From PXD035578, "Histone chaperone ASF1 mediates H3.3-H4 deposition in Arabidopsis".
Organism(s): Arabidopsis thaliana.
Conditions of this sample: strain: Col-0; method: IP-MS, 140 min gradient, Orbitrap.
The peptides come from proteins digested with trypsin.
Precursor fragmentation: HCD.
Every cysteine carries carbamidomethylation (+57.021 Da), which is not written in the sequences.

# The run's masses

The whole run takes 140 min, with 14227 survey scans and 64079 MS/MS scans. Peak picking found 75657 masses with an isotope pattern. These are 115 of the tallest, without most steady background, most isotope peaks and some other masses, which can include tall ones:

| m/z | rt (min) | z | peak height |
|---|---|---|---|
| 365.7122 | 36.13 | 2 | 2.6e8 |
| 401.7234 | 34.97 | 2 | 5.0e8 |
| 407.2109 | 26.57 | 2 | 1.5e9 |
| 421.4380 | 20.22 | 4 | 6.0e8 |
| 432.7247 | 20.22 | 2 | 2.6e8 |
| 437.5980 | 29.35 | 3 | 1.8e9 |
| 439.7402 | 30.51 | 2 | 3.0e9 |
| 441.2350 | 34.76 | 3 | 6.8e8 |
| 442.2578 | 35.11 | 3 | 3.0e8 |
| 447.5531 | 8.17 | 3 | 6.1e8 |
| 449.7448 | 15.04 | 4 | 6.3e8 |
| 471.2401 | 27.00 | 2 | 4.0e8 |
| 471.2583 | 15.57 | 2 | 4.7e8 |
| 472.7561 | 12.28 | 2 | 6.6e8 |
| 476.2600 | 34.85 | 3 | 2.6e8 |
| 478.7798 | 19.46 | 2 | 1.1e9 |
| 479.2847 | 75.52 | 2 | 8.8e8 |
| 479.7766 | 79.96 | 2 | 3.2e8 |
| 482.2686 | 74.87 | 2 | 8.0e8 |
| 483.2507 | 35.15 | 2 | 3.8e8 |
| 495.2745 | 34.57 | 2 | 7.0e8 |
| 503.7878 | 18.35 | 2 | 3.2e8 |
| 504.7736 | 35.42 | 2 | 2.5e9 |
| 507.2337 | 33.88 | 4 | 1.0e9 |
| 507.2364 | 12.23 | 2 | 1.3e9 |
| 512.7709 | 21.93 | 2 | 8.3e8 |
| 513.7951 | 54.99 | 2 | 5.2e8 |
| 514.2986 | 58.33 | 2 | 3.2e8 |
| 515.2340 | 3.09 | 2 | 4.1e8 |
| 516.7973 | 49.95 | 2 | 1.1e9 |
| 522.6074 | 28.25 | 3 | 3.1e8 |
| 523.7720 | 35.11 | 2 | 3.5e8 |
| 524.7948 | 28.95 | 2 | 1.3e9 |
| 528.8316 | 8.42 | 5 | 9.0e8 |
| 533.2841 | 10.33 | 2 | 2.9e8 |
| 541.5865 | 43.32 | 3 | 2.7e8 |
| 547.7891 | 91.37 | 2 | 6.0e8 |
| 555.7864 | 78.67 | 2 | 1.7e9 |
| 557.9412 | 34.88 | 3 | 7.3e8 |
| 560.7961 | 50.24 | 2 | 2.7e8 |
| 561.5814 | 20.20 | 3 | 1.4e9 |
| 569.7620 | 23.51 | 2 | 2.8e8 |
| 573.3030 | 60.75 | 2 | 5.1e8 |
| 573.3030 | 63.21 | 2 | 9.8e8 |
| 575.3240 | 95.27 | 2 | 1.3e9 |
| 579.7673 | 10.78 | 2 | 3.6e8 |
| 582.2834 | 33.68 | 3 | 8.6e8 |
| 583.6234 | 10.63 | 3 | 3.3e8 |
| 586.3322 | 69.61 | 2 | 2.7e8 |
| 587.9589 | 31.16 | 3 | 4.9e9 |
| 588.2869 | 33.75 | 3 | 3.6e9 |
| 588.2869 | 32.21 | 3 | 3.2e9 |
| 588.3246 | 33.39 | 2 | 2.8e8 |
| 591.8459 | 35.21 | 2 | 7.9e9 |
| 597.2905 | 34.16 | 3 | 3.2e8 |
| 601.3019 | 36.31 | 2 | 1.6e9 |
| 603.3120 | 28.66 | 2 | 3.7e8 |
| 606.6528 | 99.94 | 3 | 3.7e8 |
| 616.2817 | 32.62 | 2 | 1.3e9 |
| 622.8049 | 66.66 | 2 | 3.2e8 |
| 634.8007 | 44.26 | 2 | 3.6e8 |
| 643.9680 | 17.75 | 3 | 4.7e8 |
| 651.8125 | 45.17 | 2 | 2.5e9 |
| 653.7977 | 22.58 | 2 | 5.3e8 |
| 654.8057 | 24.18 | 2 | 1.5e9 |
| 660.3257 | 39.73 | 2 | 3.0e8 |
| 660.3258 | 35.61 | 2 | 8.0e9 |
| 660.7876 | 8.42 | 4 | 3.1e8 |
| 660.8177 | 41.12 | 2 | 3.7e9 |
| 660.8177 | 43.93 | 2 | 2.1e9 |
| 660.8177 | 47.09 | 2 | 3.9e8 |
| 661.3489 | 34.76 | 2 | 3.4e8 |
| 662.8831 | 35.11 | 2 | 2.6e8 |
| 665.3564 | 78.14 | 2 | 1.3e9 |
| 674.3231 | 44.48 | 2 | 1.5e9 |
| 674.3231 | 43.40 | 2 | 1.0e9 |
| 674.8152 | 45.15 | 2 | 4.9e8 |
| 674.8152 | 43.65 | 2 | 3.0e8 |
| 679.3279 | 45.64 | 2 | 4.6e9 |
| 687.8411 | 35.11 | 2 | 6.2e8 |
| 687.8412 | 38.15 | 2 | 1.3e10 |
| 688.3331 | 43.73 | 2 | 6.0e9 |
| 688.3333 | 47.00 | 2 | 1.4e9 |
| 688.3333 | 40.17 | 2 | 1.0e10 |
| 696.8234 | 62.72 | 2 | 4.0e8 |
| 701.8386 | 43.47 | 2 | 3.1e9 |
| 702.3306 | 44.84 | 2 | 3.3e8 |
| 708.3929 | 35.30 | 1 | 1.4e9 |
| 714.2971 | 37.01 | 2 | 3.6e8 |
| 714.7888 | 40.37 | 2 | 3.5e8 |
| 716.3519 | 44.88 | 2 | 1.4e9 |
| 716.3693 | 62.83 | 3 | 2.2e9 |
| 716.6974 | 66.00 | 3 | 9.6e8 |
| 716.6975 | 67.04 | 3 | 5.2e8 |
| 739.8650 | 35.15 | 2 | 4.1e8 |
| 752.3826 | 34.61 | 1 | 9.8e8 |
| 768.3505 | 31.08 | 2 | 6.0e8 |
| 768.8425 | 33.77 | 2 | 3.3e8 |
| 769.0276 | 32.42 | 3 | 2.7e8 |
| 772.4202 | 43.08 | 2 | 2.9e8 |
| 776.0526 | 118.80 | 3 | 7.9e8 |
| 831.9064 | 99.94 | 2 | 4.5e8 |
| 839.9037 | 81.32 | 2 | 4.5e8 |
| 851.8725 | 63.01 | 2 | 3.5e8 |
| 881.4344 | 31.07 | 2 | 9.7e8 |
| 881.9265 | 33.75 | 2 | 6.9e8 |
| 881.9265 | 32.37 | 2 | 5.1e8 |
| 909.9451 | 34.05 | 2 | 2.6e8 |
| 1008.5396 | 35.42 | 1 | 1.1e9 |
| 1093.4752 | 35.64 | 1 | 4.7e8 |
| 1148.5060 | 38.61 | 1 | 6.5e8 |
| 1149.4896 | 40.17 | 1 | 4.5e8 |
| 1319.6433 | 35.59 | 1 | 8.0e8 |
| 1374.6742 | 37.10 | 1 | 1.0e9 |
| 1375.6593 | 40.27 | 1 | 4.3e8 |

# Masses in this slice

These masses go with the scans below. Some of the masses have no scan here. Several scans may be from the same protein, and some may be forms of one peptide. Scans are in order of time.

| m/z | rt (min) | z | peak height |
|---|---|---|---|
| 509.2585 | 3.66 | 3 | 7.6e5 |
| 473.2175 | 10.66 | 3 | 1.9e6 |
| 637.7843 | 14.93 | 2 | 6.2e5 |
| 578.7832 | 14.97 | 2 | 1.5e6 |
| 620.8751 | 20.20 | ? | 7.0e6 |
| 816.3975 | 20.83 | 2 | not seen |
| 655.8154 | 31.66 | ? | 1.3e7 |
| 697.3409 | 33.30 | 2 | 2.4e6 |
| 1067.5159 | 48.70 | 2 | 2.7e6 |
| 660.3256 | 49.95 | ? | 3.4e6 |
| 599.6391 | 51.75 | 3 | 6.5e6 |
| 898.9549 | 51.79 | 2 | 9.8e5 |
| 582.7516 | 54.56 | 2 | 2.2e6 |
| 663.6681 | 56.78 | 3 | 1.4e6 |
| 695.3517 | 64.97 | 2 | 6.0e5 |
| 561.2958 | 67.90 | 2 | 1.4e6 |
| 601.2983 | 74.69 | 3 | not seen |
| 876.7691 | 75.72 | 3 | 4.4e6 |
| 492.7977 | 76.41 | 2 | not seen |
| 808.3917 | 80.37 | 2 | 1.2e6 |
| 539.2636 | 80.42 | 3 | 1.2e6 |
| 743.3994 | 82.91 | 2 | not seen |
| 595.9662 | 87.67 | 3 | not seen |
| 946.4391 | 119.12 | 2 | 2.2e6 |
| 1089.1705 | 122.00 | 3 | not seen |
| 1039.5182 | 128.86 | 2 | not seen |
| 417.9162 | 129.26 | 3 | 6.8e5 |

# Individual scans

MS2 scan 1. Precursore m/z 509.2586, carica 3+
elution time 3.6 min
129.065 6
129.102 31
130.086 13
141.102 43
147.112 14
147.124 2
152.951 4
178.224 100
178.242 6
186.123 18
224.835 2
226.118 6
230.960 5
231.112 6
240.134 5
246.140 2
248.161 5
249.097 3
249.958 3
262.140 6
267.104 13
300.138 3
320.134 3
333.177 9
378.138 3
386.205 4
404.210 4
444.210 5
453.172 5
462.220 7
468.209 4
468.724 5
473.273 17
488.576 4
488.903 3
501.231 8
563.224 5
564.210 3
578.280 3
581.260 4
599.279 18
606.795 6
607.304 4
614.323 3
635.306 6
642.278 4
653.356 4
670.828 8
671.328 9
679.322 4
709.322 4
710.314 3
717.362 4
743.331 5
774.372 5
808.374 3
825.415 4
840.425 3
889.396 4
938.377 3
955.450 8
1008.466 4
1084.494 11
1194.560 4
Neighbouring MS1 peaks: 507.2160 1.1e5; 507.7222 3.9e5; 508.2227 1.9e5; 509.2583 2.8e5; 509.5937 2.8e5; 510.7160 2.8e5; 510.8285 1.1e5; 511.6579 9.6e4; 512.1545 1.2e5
Fragment annotation: none made
Call: not identified

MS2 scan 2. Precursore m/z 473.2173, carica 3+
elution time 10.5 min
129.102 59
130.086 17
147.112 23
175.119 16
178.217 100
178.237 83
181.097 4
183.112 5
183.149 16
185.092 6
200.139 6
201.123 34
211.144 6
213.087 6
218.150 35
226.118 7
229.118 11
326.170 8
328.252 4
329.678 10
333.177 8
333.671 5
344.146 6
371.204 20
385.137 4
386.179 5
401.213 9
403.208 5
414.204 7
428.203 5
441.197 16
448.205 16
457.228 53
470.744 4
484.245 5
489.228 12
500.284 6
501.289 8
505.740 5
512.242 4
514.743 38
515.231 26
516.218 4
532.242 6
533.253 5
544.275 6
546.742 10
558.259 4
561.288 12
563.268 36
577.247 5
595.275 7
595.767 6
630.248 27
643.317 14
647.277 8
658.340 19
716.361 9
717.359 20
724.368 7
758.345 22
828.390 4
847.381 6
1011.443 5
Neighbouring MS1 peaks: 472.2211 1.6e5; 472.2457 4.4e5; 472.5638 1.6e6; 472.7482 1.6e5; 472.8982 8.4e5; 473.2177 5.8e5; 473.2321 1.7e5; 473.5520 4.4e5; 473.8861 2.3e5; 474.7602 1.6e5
Fragment annotation: [(175.12, "y1 +R"), (401.21, "y3 +PE"), (403.21, "y6^2 +M(ox)TR"), (489.23, "y8^2 +GD"), (546.74, "y9^2 +D"), (595.28, "y10^2 +P"), (229.12, "b2 +VE"), (326.17, "b3 +P"), (441.20, "b4 +D"), (371.20, "y6-64^2"), (457.23, "y8-64^2"), (514.74, "y9-64^2"), (563.27, "y10-64^2"), (201.12, "a2")]
Call: VEPDGDM(ox)TRPER 0.90
From: LOW protein: zinc finger CCCH domain protein (MYN8.5, Q9LV05)

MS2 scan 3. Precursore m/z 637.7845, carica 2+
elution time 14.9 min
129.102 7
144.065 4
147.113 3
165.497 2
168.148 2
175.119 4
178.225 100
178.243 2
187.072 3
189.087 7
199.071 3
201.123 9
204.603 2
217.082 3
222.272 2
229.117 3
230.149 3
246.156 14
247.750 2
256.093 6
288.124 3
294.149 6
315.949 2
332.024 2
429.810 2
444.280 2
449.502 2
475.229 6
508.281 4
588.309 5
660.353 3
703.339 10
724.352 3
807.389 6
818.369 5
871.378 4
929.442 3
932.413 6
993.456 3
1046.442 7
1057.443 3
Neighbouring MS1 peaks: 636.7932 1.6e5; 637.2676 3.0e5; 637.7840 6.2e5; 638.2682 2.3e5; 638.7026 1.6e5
Fragment annotation: [(175.12, "y1 +R"), (246.16, "y2 +A"), (475.23, "y4 +ND"), (588.31, "y5 +L"), (703.34, "y6 +D"), (818.37, "y7 +D"), (932.41, "y8 +N"), (1046.44, "y9 +N"), (229.12, "b2 +VE"), (201.12, "a2")]
Call: VENNDDLNDAR 0.99
From: LOW protein: zinc finger CCCH domain protein (MYN8.5, Q9LV05)

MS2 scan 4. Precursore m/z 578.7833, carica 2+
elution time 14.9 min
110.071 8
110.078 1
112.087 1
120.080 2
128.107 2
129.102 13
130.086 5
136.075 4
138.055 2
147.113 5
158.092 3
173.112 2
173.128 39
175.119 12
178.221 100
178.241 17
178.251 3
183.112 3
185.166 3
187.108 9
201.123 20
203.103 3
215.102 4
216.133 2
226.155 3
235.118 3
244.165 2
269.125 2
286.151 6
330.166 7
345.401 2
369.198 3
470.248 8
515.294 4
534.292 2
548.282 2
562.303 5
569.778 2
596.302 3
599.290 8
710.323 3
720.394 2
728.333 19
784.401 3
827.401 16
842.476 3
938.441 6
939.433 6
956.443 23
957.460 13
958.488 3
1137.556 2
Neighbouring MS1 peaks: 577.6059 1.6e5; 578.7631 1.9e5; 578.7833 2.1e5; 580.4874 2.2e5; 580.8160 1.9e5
Fragment annotation: [(175.12, "y1 +R"), (369.20, "y3 +GH"), (470.25, "y4 +T"), (599.29, "y5 +E"), (728.33, "y6 +E"), (827.40, "y7 +V"), (956.44, "y8 +E"), (201.12, "b2 +SI"), (330.17, "b3 +E"), (158.09, "y1-17"), (710.32, "y6-18"), (938.44, "y8-18"), (183.11, "b2-18"), (173.13, "a2"), (569.78, "p-18^2"), (110.07, "imm(H)"), (112.09, "imm(R-17)")]
Call: SIEVEETGHR 0.99
From: LOW protein: zinc finger CCCH domain protein (MYN8.5, Q9LV05)

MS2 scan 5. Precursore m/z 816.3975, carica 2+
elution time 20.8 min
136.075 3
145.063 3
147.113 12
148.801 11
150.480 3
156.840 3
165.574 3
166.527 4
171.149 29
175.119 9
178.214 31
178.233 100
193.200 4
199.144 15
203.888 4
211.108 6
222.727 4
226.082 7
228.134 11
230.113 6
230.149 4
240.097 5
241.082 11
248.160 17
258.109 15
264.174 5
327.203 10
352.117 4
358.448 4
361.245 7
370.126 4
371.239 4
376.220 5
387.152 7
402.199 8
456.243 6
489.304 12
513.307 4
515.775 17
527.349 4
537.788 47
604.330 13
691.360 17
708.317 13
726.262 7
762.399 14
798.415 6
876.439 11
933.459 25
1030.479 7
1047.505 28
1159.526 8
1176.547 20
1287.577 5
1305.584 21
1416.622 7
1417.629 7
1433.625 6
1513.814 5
Fragment annotation: [(147.11, "y1 +K"), (248.16, "y2 +T"), (361.25, "y3 +I"), (489.30, "y4 +Q"), (604.33, "y5 +D"), (691.36, "y6 +S"), (762.40, "y7 +A"), (876.44, "y8 +N"), (933.46, "y9 +G"), (1047.51, "y10 +N"), (1176.55, "y11 +E"), (1305.58, "y12 +E"), (199.14, "b2 +VV"), (327.20, "b3 +Q"), (456.24, "b4 +E"), (230.15, "y2-18"), (1030.48, "y10-17"), (1159.53, "y11-17"), (1287.58, "y12-18"), (1416.62, "y13-17"), (708.32, "y13-18^2"), (171.15, "a2"), (228.13, "internal VQ"), (230.11, "internal QE-28"), (240.10, "internal QE-18"), (258.11, "internal QE"), (387.15, "internal QEE"), (1417.63, "y13-17 M+1")]
Call: VVQEENGNASDQITK 0.99
From: LOW protein: zinc finger CCCH domain protein (MYN8.5, Q9LV05)

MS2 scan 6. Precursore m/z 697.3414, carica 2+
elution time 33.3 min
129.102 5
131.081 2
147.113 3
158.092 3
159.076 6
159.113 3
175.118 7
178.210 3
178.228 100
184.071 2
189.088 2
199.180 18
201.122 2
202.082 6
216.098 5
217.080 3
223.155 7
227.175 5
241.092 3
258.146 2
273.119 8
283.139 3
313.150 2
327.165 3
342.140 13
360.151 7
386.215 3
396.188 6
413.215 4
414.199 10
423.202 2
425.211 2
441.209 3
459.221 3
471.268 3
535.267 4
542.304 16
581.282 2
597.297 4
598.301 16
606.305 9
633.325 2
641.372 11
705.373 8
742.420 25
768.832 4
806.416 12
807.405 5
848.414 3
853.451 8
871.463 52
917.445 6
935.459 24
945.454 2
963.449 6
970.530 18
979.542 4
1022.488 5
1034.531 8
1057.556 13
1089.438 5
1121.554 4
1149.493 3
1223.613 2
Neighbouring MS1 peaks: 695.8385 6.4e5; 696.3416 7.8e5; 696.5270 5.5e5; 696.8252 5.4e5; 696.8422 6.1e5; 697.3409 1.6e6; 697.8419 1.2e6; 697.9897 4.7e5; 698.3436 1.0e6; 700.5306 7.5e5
Fragment annotation: [(175.12, "y1 +R"), (535.27, "y4 +NVM(ox)"), (606.31, "y5 +A"), (705.37, "y6 +V"), (806.42, "y7 +T"), (935.46, "y8 +E"), (1034.53, "y9 +V"), (1121.55, "y10 +S"), (159.08, "b2 +TG"), (273.12, "b3 +N"), (360.15, "b4 +S"), (459.22, "b5 +V"), (158.09, "y1-17"), (471.27, "y4-64"), (542.30, "y5-64"), (641.37, "y6-64"), (742.42, "y7-64"), (871.46, "y8-64"), (917.45, "y8-18"), (970.53, "y9-64"), (1057.56, "y10-64"), (342.14, "b4-18"), (441.21, "b5-18"), (131.08, "a2")]
Call: TGNSVETVANVM(ox)R 0.99
From: ATP-dependent Clp protease proteolytic subunit-related protein 3, chloroplastic (CLPR3, Q8L770)

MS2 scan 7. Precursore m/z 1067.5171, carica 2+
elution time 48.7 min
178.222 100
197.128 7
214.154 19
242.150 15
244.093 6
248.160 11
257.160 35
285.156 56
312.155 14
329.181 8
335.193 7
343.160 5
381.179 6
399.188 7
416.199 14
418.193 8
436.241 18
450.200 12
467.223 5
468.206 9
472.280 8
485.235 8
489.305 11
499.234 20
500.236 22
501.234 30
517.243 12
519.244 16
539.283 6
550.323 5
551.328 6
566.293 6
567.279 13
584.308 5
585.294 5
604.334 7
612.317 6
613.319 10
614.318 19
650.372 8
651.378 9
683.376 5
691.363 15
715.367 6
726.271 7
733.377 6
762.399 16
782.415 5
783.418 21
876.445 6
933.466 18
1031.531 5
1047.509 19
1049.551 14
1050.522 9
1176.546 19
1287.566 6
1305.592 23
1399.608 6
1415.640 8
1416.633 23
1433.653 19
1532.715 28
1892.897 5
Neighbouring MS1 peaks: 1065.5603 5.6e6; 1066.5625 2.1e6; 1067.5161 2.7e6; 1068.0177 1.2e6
Compared with scan 5, the neutral mass is about 502.24 Da heavier. Recurring here: scan 5's y5, y6, y7, y8, y9, y10, y11 and y12.
Fragment annotation: [(248.16, "y2 +TK"), (489.31, "y4 +QI"), (604.33, "y5 +D"), (691.36, "y6 +S"), (762.40, "y7 +A"), (876.45, "y8 +N"), (933.47, "y9 +G"), (1047.51, "y10 +N"), (1176.55, "y11 +E"), (1305.59, "y12 +E"), (1433.65, "y13 +Q"), (1532.72, "y14 +V"), (1892.90, "y18"), (242.15, "b2 +QL"), (329.18, "b3 +S"), (472.28, "y4-17"), (1287.57, "y12-18"), (1415.64, "y13-18"), (1416.63, "y13-17"), (312.16, "b3-17"), (399.19, "b4-17"), (485.24, "b5-18"), (584.31, "b6-18"), (585.29, "b6-17"), (683.38, "b7-18"), (214.15, "a2")]
Call: QLSSSVVQEENGNASDQITK 0.99
From: LOW protein: zinc finger CCCH domain protein (MYN8.5, Q9LV05)

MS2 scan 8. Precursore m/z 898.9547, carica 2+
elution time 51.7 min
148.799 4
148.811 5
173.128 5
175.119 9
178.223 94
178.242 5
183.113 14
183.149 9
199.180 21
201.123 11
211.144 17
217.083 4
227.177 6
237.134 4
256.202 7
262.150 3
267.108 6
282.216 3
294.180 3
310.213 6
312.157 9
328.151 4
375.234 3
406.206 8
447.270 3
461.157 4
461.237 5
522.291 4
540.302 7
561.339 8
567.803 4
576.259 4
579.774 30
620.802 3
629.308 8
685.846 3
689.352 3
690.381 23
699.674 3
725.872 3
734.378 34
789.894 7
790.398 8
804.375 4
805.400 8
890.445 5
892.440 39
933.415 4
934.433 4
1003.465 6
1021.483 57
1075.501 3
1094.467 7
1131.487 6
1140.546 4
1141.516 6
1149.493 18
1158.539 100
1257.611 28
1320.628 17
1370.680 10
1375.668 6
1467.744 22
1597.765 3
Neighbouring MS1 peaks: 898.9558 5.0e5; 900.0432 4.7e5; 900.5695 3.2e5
Fragment annotation: [(175.12, "y1 +R"), (262.15, "y2 +S"), (375.23, "y3 +I"), (561.34, "y5 +SV"), (690.38, "y6 +E"), (805.40, "y7 +D"), (892.44, "y8 +S"), (1021.48, "y9 +E"), (1158.54, "y10 +H"), (579.77, "y10^2"), (1257.61, "y11 +V"), (629.31, "y11^2"), (1370.68, "y12 +L"), (685.85, "y12^2"), (1467.74, "y13 +P"), (734.38, "y13^2"), (201.12, "b2 +VT"), (540.30, "b5 +EPL"), (1003.47, "y9-18"), (1140.55, "y10-18"), (1141.52, "y10-17"), (620.80, "y11-17^2"), (725.87, "y13-17^2"), (789.89, "y14-18^2"), (183.11, "b2-18"), (312.16, "b3-18"), (522.29, "b5-18"), (173.13, "a2"), (890.45, "p-17^2"), (183.15, "internal PL-28"), (211.14, "internal PL"), (217.08, "internal ES"), (237.13, "internal VH"), (267.11, "internal HE"), (310.21, "internal PLV"), (328.15, "internal TEP"), (447.27, "internal PLVH"), (790.40, "y14-18^2 M+1")]
Call: VTEPLVHESDESVISR 0.99
From: LOW protein: zinc finger CCCH domain protein (MYN8.5, Q9LV05)

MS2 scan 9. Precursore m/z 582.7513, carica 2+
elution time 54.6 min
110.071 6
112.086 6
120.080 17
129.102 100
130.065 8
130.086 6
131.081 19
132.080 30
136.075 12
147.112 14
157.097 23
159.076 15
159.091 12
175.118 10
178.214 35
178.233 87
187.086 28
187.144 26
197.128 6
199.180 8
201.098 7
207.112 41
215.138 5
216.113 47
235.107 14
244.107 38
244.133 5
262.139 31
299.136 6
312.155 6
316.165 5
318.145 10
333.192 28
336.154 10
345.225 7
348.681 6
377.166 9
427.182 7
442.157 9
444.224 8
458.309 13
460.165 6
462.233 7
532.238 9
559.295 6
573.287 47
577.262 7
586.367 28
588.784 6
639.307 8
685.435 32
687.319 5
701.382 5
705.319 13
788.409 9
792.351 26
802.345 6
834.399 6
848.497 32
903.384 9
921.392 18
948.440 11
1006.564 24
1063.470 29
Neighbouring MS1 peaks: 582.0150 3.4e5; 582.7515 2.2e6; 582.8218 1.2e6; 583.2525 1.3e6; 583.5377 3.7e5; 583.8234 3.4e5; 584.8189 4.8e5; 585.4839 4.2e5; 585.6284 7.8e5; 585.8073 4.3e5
Fragment annotation: [(147.11, "y1 +K"), (333.19, "y2 +W"), (462.23, "y3 +E"), (577.26, "y4 +D"), (705.32, "y6 +GA"), (792.35, "y7 +S"), (921.39, "y8 +E"), (244.11, "b2 +GW"), (129.10, "y1-18"), (130.09, "y1-17"), (316.17, "y2-17"), (444.22, "y3-18"), (903.38, "y8-18"), (216.11, "a2"), (159.09, "imm(W)")]
Call: GWESGADEWK 0.99
From: LOW protein: zinc finger CCCH domain protein (MYN8.5, Q9LV05)

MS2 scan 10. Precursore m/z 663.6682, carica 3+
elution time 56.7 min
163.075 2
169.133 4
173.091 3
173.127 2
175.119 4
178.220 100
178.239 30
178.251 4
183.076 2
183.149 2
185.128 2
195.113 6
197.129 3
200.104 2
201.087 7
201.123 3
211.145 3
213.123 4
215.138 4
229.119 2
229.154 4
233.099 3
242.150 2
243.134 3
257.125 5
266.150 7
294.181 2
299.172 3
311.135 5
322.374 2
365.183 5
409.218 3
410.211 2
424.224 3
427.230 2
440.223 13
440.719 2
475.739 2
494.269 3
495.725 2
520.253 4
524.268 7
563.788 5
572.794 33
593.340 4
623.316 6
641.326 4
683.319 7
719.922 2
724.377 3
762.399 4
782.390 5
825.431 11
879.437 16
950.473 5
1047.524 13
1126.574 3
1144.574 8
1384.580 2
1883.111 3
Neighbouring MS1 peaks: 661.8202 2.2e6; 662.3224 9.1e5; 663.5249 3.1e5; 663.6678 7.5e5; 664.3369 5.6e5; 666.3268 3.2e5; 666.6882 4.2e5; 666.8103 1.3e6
Fragment annotation: none made
Call: unknown

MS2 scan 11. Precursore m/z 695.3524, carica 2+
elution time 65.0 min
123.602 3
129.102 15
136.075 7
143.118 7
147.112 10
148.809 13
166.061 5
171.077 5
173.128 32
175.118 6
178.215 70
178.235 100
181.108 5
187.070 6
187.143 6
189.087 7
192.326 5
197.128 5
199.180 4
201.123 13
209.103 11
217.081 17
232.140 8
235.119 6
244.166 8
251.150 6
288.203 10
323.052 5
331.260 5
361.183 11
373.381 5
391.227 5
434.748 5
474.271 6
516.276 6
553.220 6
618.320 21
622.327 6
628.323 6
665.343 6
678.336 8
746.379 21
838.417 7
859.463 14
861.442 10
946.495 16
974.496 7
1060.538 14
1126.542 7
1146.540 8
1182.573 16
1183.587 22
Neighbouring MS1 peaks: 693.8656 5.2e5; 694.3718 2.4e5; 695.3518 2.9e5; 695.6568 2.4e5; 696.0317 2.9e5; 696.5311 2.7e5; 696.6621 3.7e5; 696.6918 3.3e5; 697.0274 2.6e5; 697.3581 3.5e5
Fragment annotation: [(175.12, "y1 +R"), (232.14, "y2 +G"), (361.18, "y3 +E"), (474.27, "y4 +I"), (618.32, "y6 +GS"), (746.38, "y7 +Q"), (859.46, "y8 +L"), (946.50, "y9 +S"), (1060.54, "y10 +N"), (217.08, "b2 +TD"), (189.09, "a2")]
Call: TDLNSLQGSIEGR 0.99
From: hypothetical protein (AT9943_LOCUS10863, A0A7G2EK67)

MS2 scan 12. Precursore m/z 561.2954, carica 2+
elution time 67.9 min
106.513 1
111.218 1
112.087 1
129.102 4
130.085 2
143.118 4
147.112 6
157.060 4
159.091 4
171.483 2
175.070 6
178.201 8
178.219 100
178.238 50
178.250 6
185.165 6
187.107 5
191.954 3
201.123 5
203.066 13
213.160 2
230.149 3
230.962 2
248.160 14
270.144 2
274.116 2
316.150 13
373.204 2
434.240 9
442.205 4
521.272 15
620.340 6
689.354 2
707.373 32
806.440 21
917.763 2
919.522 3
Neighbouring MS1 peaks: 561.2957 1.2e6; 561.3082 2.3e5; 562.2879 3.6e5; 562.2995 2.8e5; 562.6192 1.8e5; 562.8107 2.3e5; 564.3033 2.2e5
Fragment annotation: [(147.11, "y1 +K"), (248.16, "y2 +T"), (434.24, "y3 +W"), (521.27, "y4 +S"), (620.34, "y5 +V"), (707.37, "y6 +S"), (806.44, "y7 +V"), (919.52, "y8 +I"), (203.07, "b2 +SD"), (316.15, "b3 +I"), (129.10, "y1-18"), (130.09, "y1-17"), (230.15, "y2-18"), (689.35, "y6-18"), (175.07, "a2"), (185.17, "internal IV-28"), (187.11, "internal VS"), (213.16, "internal IV"), (159.09, "imm(W)")]
Call: SDIVSVSWTK 0.99
From: FACT complex subunit SSRP1 (SSRP1, Q05153)

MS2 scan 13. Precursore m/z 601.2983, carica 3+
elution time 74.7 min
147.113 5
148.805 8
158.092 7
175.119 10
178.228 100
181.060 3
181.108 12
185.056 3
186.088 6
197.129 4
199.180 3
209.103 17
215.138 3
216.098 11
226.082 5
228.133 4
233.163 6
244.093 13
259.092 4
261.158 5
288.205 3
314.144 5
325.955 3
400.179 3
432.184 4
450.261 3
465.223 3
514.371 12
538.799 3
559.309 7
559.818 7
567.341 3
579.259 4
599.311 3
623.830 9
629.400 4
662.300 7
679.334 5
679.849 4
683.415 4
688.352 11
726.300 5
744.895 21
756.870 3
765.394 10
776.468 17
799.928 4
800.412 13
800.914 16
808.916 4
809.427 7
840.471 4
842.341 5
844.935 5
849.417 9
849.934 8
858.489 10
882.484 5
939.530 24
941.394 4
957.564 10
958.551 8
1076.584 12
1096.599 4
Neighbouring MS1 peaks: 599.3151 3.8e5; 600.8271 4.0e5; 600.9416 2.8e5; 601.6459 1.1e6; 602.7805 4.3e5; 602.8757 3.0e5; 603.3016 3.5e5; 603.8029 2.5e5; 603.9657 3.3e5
Fragment annotation: [(175.12, "y1 +R"), (288.21, "y2 +I"), (514.37, "y4 +LL"), (629.40, "y5 +D"), (776.47, "y6 +F"), (939.53, "y7 +Y"), (1076.58, "y8 +H"), (538.80, "y8^2"), (209.10, "b2 +HA"), (465.22, "b6"), (579.26, "b7 +N"), (726.30, "b8 +M(ox)"), (432.18, "b9^2 +H"), (158.09, "y1-17"), (662.30, "b8-64"), (181.11, "a2"), (186.09, "internal AGG")]
Call: HAAGGANM(ox)HYFDLLIR 0.99
From: FACT complex subunit SSRP1 (SSRP1, Q05153)

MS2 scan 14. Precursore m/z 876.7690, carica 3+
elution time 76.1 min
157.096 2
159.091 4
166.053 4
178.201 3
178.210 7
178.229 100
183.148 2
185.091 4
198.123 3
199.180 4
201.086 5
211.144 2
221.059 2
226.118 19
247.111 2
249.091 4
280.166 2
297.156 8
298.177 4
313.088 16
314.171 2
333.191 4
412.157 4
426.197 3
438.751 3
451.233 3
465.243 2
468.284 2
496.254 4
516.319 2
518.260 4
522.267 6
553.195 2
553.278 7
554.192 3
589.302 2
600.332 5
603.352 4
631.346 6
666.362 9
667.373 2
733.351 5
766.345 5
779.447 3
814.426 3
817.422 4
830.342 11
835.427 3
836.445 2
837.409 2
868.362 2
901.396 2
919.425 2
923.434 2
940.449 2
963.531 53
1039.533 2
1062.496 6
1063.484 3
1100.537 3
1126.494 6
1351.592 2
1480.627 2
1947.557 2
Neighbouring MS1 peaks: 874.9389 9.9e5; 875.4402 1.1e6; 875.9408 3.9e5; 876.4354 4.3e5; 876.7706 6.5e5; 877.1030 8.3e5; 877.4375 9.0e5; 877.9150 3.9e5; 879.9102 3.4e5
Fragment annotation: [(631.35, "y5"), (297.16, "b3 +QAP"), (451.23, "b5 +GP"), (522.27, "b6 +A"), (1063.48, "b18^2"), (1480.63, "b13-17")]
Call: QAPGPARDYSQYYRTIEELQNK isolated at M+1 0.50
From: Keratin, type I cytoskeletal 17 (KRT17, Q04695, Homo sapiens) (or a close relative), a common contaminant, if the peptide is right

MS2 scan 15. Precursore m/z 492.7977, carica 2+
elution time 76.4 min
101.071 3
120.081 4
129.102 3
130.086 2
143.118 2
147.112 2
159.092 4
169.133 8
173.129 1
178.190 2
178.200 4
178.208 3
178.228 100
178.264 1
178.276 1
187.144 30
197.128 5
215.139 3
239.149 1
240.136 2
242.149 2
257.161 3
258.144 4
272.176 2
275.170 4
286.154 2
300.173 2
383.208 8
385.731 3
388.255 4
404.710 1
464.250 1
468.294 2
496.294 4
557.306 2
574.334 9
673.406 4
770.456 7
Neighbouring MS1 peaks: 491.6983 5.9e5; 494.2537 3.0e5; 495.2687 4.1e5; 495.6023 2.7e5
Fragment annotation: [(147.11, "y1 +K"), (275.17, "y2 +Q"), (388.26, "y3 +L"), (574.33, "y4 +W"), (673.41, "y5 +V"), (770.46, "y6 +P"), (385.73, "y6^2"), (215.14, "b2 +TL"), (129.10, "y1-18"), (130.09, "y1-17"), (257.16, "y2-18"), (258.14, "y2-17"), (557.31, "y4-17"), (197.13, "b2-18"), (187.14, "a2"), (383.21, "internal PVW"), (496.29, "internal LPVW"), (101.07, "imm(Q)"), (159.09, "imm(W)")]
Call: TLPVWLQK 0.99
From: Probable pre-mRNA-splicing factor ATP-dependent RNA helicase DEAH2 (At3g62310, Q9LZQ9)

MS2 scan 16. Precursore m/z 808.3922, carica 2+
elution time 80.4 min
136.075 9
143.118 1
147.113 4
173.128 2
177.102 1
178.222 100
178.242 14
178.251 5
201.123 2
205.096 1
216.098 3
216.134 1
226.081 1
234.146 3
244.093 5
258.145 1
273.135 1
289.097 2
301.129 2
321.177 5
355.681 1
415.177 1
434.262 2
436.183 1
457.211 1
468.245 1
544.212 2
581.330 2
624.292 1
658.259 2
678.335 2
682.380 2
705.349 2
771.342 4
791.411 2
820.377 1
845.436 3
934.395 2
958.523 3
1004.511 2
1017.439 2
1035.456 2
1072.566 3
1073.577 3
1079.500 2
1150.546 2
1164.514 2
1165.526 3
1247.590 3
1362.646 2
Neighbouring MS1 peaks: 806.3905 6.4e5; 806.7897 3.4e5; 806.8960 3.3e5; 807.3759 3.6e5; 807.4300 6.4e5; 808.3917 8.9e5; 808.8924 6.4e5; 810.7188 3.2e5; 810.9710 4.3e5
Fragment annotation: [(147.11, "y1 +K"), (234.15, "y2 +S"), (321.18, "y3 +S"), (434.26, "y4 +I"), (581.33, "y5 +F"), (682.38, "y6 +T"), (845.44, "y7 +Y"), (958.52, "y8 +L"), (1072.57, "y9 +N"), (244.09, "b2 +NE"), (544.21, "b4 +YH"), (658.26, "b5 +N"), (771.34, "b6 +L"), (934.40, "b7 +Y"), (1035.46, "b8 +T"), (216.13, "y2-18"), (678.34, "y11-17^2"), (226.08, "b2-18"), (1017.44, "b8-18"), (1164.51, "b9-18"), (216.10, "a2"), (136.08, "imm(Y)"), (1073.58, "y9 M+1")]
Call: NEYHNLYTFISSK 0.99
From: FACT complex subunit SSRP1 (SSRP1, Q05153)

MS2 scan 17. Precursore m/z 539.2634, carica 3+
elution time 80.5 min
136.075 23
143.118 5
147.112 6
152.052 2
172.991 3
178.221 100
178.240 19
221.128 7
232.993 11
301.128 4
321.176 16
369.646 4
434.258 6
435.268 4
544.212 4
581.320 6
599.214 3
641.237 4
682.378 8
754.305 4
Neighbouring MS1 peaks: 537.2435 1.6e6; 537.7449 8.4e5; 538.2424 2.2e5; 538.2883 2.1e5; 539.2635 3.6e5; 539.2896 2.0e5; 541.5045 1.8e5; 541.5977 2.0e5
The same neutral mass as scan 16, at another charge and at about the same time. Recurring here: scan 16's b4, y1, y3, y4, y5 and y6.
Fragment annotation: [(147.11, "y1 +K"), (321.18, "y3 +SS"), (434.26, "y4 +I"), (581.32, "y5 +F"), (682.38, "y6 +T"), (544.21, "b4"), (641.24, "b5-17"), (754.31, "b6-17"), (136.08, "imm(Y)")]
Call: NEYHNLYTFISSK 0.99
From: FACT complex subunit SSRP1 (SSRP1, Q05153)

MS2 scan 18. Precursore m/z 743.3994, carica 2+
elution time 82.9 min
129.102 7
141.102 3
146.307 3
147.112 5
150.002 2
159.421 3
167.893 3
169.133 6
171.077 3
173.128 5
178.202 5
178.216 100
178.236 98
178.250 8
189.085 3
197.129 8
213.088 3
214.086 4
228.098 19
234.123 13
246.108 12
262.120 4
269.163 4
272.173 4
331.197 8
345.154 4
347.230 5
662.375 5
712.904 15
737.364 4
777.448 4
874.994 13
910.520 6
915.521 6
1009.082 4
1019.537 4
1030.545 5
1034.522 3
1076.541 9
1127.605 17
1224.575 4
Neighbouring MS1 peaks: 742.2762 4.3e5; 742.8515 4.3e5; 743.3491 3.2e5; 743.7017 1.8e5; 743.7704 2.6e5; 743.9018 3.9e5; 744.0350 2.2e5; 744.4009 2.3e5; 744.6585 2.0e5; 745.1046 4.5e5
Fragment annotation: [(147.11, "y1 +K"), (915.52, "y9"), (1030.55, "y10 +D"), (1127.61, "y11 +P"), (189.09, "b2 +TS"), (246.11, "b3 +G"), (129.10, "y1-18"), (171.08, "b2-18"), (228.10, "b3-18")]
Call: TSGLPDGGINSLINK 0.90
From: Probable pre-mRNA-splicing factor ATP-dependent RNA helicase DEAH2 (At3g62310, Q9LZQ9)

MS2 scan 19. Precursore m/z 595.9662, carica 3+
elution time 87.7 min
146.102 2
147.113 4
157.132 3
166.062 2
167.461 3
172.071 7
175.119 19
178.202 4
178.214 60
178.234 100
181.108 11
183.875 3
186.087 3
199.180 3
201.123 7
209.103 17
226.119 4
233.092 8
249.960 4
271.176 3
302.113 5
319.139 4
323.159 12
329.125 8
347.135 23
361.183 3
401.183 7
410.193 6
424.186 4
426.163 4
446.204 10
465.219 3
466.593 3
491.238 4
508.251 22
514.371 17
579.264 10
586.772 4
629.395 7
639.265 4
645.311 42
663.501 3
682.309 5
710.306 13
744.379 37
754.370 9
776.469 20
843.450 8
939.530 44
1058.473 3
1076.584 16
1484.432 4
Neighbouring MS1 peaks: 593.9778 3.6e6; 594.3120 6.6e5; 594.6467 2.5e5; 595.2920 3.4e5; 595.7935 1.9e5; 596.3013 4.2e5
Compared with scan 13, this peptide measures about 16.00 Da lighter. The peaks in common include scan 13's b6, b7, y1, y4, y5, y6, y7 and y8. Moved by the same mass, divided by the ion's charge: that scan's b8 to 710.31, b9^2 to 424.19.
Fragment annotation: [(175.12, "y1 +R"), (514.37, "y4 +LLI"), (629.40, "y5 +D"), (776.47, "y6 +F"), (939.53, "y7 +Y"), (1076.58, "y8 +H"), (209.10, "b2 +HA"), (465.22, "b6"), (579.26, "b7 +N"), (710.31, "b8 +M"), (424.19, "b9^2 +H"), (271.18, "y2-17"), (181.11, "a2"), (682.31, "a8"), (186.09, "internal AGG"), (426.16, "internal YFD")]
Call: HAAGGANMHYFDLLIR 0.99
From: FACT complex subunit SSRP1 (SSRP1, Q05153)

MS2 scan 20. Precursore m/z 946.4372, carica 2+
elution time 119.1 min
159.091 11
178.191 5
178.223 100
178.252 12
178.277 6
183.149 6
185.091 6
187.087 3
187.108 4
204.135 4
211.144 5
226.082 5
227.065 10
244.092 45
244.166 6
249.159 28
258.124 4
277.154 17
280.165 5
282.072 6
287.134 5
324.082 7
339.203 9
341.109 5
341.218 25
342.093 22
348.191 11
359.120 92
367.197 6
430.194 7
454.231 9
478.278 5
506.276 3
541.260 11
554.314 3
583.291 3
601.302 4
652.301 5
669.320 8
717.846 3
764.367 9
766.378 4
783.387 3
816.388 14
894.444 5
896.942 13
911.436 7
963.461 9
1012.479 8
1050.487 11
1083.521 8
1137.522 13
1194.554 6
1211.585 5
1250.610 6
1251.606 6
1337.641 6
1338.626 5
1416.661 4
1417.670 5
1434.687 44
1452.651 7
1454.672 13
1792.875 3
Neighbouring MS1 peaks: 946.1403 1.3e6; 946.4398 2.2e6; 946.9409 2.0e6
Fragment annotation: [(204.14, "y2 +GK"), (367.20, "y3 +Y"), (454.23, "y4 +S"), (541.26, "y5 +S"), (669.32, "y6 +Q"), (816.39, "y7 +F"), (963.46, "y8 +F"), (1050.49, "y9 +S"), (1137.52, "y10 +S"), (1250.61, "y11 +L"), (1337.64, "y12 +S"), (1434.69, "y13 +P"), (717.85, "y13^2"), (244.09, "b2 +DQ"), (359.12, "b3 +D"), (187.11, "y2-17"), (1417.67, "y13-17"), (226.08, "b2-18"), (227.07, "b2-17"), (341.11, "b3-18"), (342.09, "b3-17"), (185.09, "internal PS"), (1251.61, "y11 M+1")]
Call: DQDVPSLSSFFQSSYGK 0.99
From: FACT complex subunit SSRP1 (SSRP1, Q05153)

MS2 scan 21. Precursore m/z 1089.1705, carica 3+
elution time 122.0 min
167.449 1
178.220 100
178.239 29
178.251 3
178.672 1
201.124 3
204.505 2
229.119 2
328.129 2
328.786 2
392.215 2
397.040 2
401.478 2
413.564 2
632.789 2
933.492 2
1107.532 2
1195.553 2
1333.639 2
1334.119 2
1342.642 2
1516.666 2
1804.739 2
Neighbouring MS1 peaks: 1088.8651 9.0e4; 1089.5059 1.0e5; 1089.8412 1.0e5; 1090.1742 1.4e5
Fragment annotation: none made
Call: not identified

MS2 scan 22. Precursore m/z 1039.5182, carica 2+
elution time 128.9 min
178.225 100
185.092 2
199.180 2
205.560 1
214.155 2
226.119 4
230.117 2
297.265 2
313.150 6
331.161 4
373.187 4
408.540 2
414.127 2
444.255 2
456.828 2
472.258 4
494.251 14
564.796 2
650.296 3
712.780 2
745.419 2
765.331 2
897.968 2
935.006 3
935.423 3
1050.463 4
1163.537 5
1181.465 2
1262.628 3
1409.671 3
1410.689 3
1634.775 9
Fragment annotation: [(650.30, "y6"), (765.33, "y7 +D"), (935.42, "y9 +AV"), (1050.46, "y10 +D"), (1163.54, "y11 +I"), (1262.63, "y12 +V"), (1409.67, "y13 +F"), (1634.78, "y15 +PQ"), (331.16, "b3 +TTQ"), (185.09, "b2-18"), (313.15, "b3-18"), (373.19, "internal PQF")]
Call: TTQIPQFVIDAVDAETSDK 0.99
From: Probable pre-mRNA-splicing factor ATP-dependent RNA helicase DEAH2 (At3g62310, Q9LZQ9)

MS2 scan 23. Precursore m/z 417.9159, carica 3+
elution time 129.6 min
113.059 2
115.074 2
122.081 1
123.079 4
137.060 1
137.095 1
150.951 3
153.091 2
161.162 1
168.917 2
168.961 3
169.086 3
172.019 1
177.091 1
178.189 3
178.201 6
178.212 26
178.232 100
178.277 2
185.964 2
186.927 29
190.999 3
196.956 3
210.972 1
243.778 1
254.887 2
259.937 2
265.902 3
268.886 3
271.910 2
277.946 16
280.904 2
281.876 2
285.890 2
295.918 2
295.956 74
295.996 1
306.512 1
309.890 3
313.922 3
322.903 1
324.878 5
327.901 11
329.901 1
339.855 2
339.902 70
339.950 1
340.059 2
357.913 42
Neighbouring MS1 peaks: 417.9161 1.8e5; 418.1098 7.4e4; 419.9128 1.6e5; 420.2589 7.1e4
Fragment annotation: none made
Call: not identified

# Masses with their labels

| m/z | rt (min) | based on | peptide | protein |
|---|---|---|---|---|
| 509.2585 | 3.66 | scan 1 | not assigned | - |
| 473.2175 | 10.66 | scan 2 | VEPDGDM(ox)TRPER | MYN8.5 |
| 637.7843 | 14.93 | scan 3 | VENNDDLNDAR | MYN8.5 |
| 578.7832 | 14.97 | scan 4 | SIEVEETGHR | MYN8.5 |
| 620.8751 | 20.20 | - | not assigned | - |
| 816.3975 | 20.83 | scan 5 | VVQEENGNASDQITK | MYN8.5 |
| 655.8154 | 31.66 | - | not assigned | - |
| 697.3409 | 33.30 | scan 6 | TGNSVETVANVM(ox)R | CLPR3 |
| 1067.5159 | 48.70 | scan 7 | QLSSSVVQEENGNASDQITK | MYN8.5 |
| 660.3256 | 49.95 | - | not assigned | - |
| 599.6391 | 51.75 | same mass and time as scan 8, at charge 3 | VTEPLVHESDESVISR | MYN8.5 |
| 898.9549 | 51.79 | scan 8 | VTEPLVHESDESVISR | MYN8.5 |
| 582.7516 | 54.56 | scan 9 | GWESGADEWK | MYN8.5 |
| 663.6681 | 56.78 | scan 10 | not assigned | - |
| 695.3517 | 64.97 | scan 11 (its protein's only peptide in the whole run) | TDLNSLQGSIEGR | hypothetical protein (A0A7G2EK67) (rests on one peptide) |
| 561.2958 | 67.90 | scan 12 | SDIVSVSWTK | SSRP1 |
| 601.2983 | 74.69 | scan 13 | HAAGGANM(ox)HYFDLLIR | SSRP1 |
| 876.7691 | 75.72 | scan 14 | QAPGPARDYSQYYRTIEELQNK isolated at M+1 (only a guess) | KRT17 of Homo sapiens (or a close relative), a contaminant, if the peptide is right |
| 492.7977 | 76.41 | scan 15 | TLPVWLQK | At3g62310 |
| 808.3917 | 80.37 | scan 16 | NEYHNLYTFISSK | SSRP1 |
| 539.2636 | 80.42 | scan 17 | NEYHNLYTFISSK | SSRP1 |
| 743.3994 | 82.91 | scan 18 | TSGLPDGGINSLINK | At3g62310 |
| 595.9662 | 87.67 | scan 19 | HAAGGANMHYFDLLIR | SSRP1 |
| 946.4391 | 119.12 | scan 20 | DQDVPSLSSFFQSSYGK | SSRP1 |
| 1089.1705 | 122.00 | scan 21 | not assigned | - |
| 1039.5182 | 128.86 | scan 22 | TTQIPQFVIDAVDAETSDK | At3g62310 |
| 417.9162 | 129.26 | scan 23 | not assigned | - |

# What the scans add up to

- Scans 2, 3, 4, 5, 7, 8 and 9: 7 peptides of LOW protein: zinc finger CCCH domain protein (MYN8.5, Q9LV05). These scans cover residues 445-476, 551-560, 760-769, 962-972 and 1157-1172 of its 1181 residues.
- Scans 12, 13, 16, 17, 19 and 20: 4 peptides of FACT complex subunit SSRP1 (SSRP1, Q05153). These scans cover residues 46-55, 79-95, 392-407 and 422-434 of its 646 residues.
- Scans 15, 18 and 22: 3 peptides of Probable pre-mRNA-splicing factor ATP-dependent RNA helicase DEAH2 (At3g62310, Q9LZQ9). These scans cover residues 27-41, 60-67 and 91-109 of its 726 residues.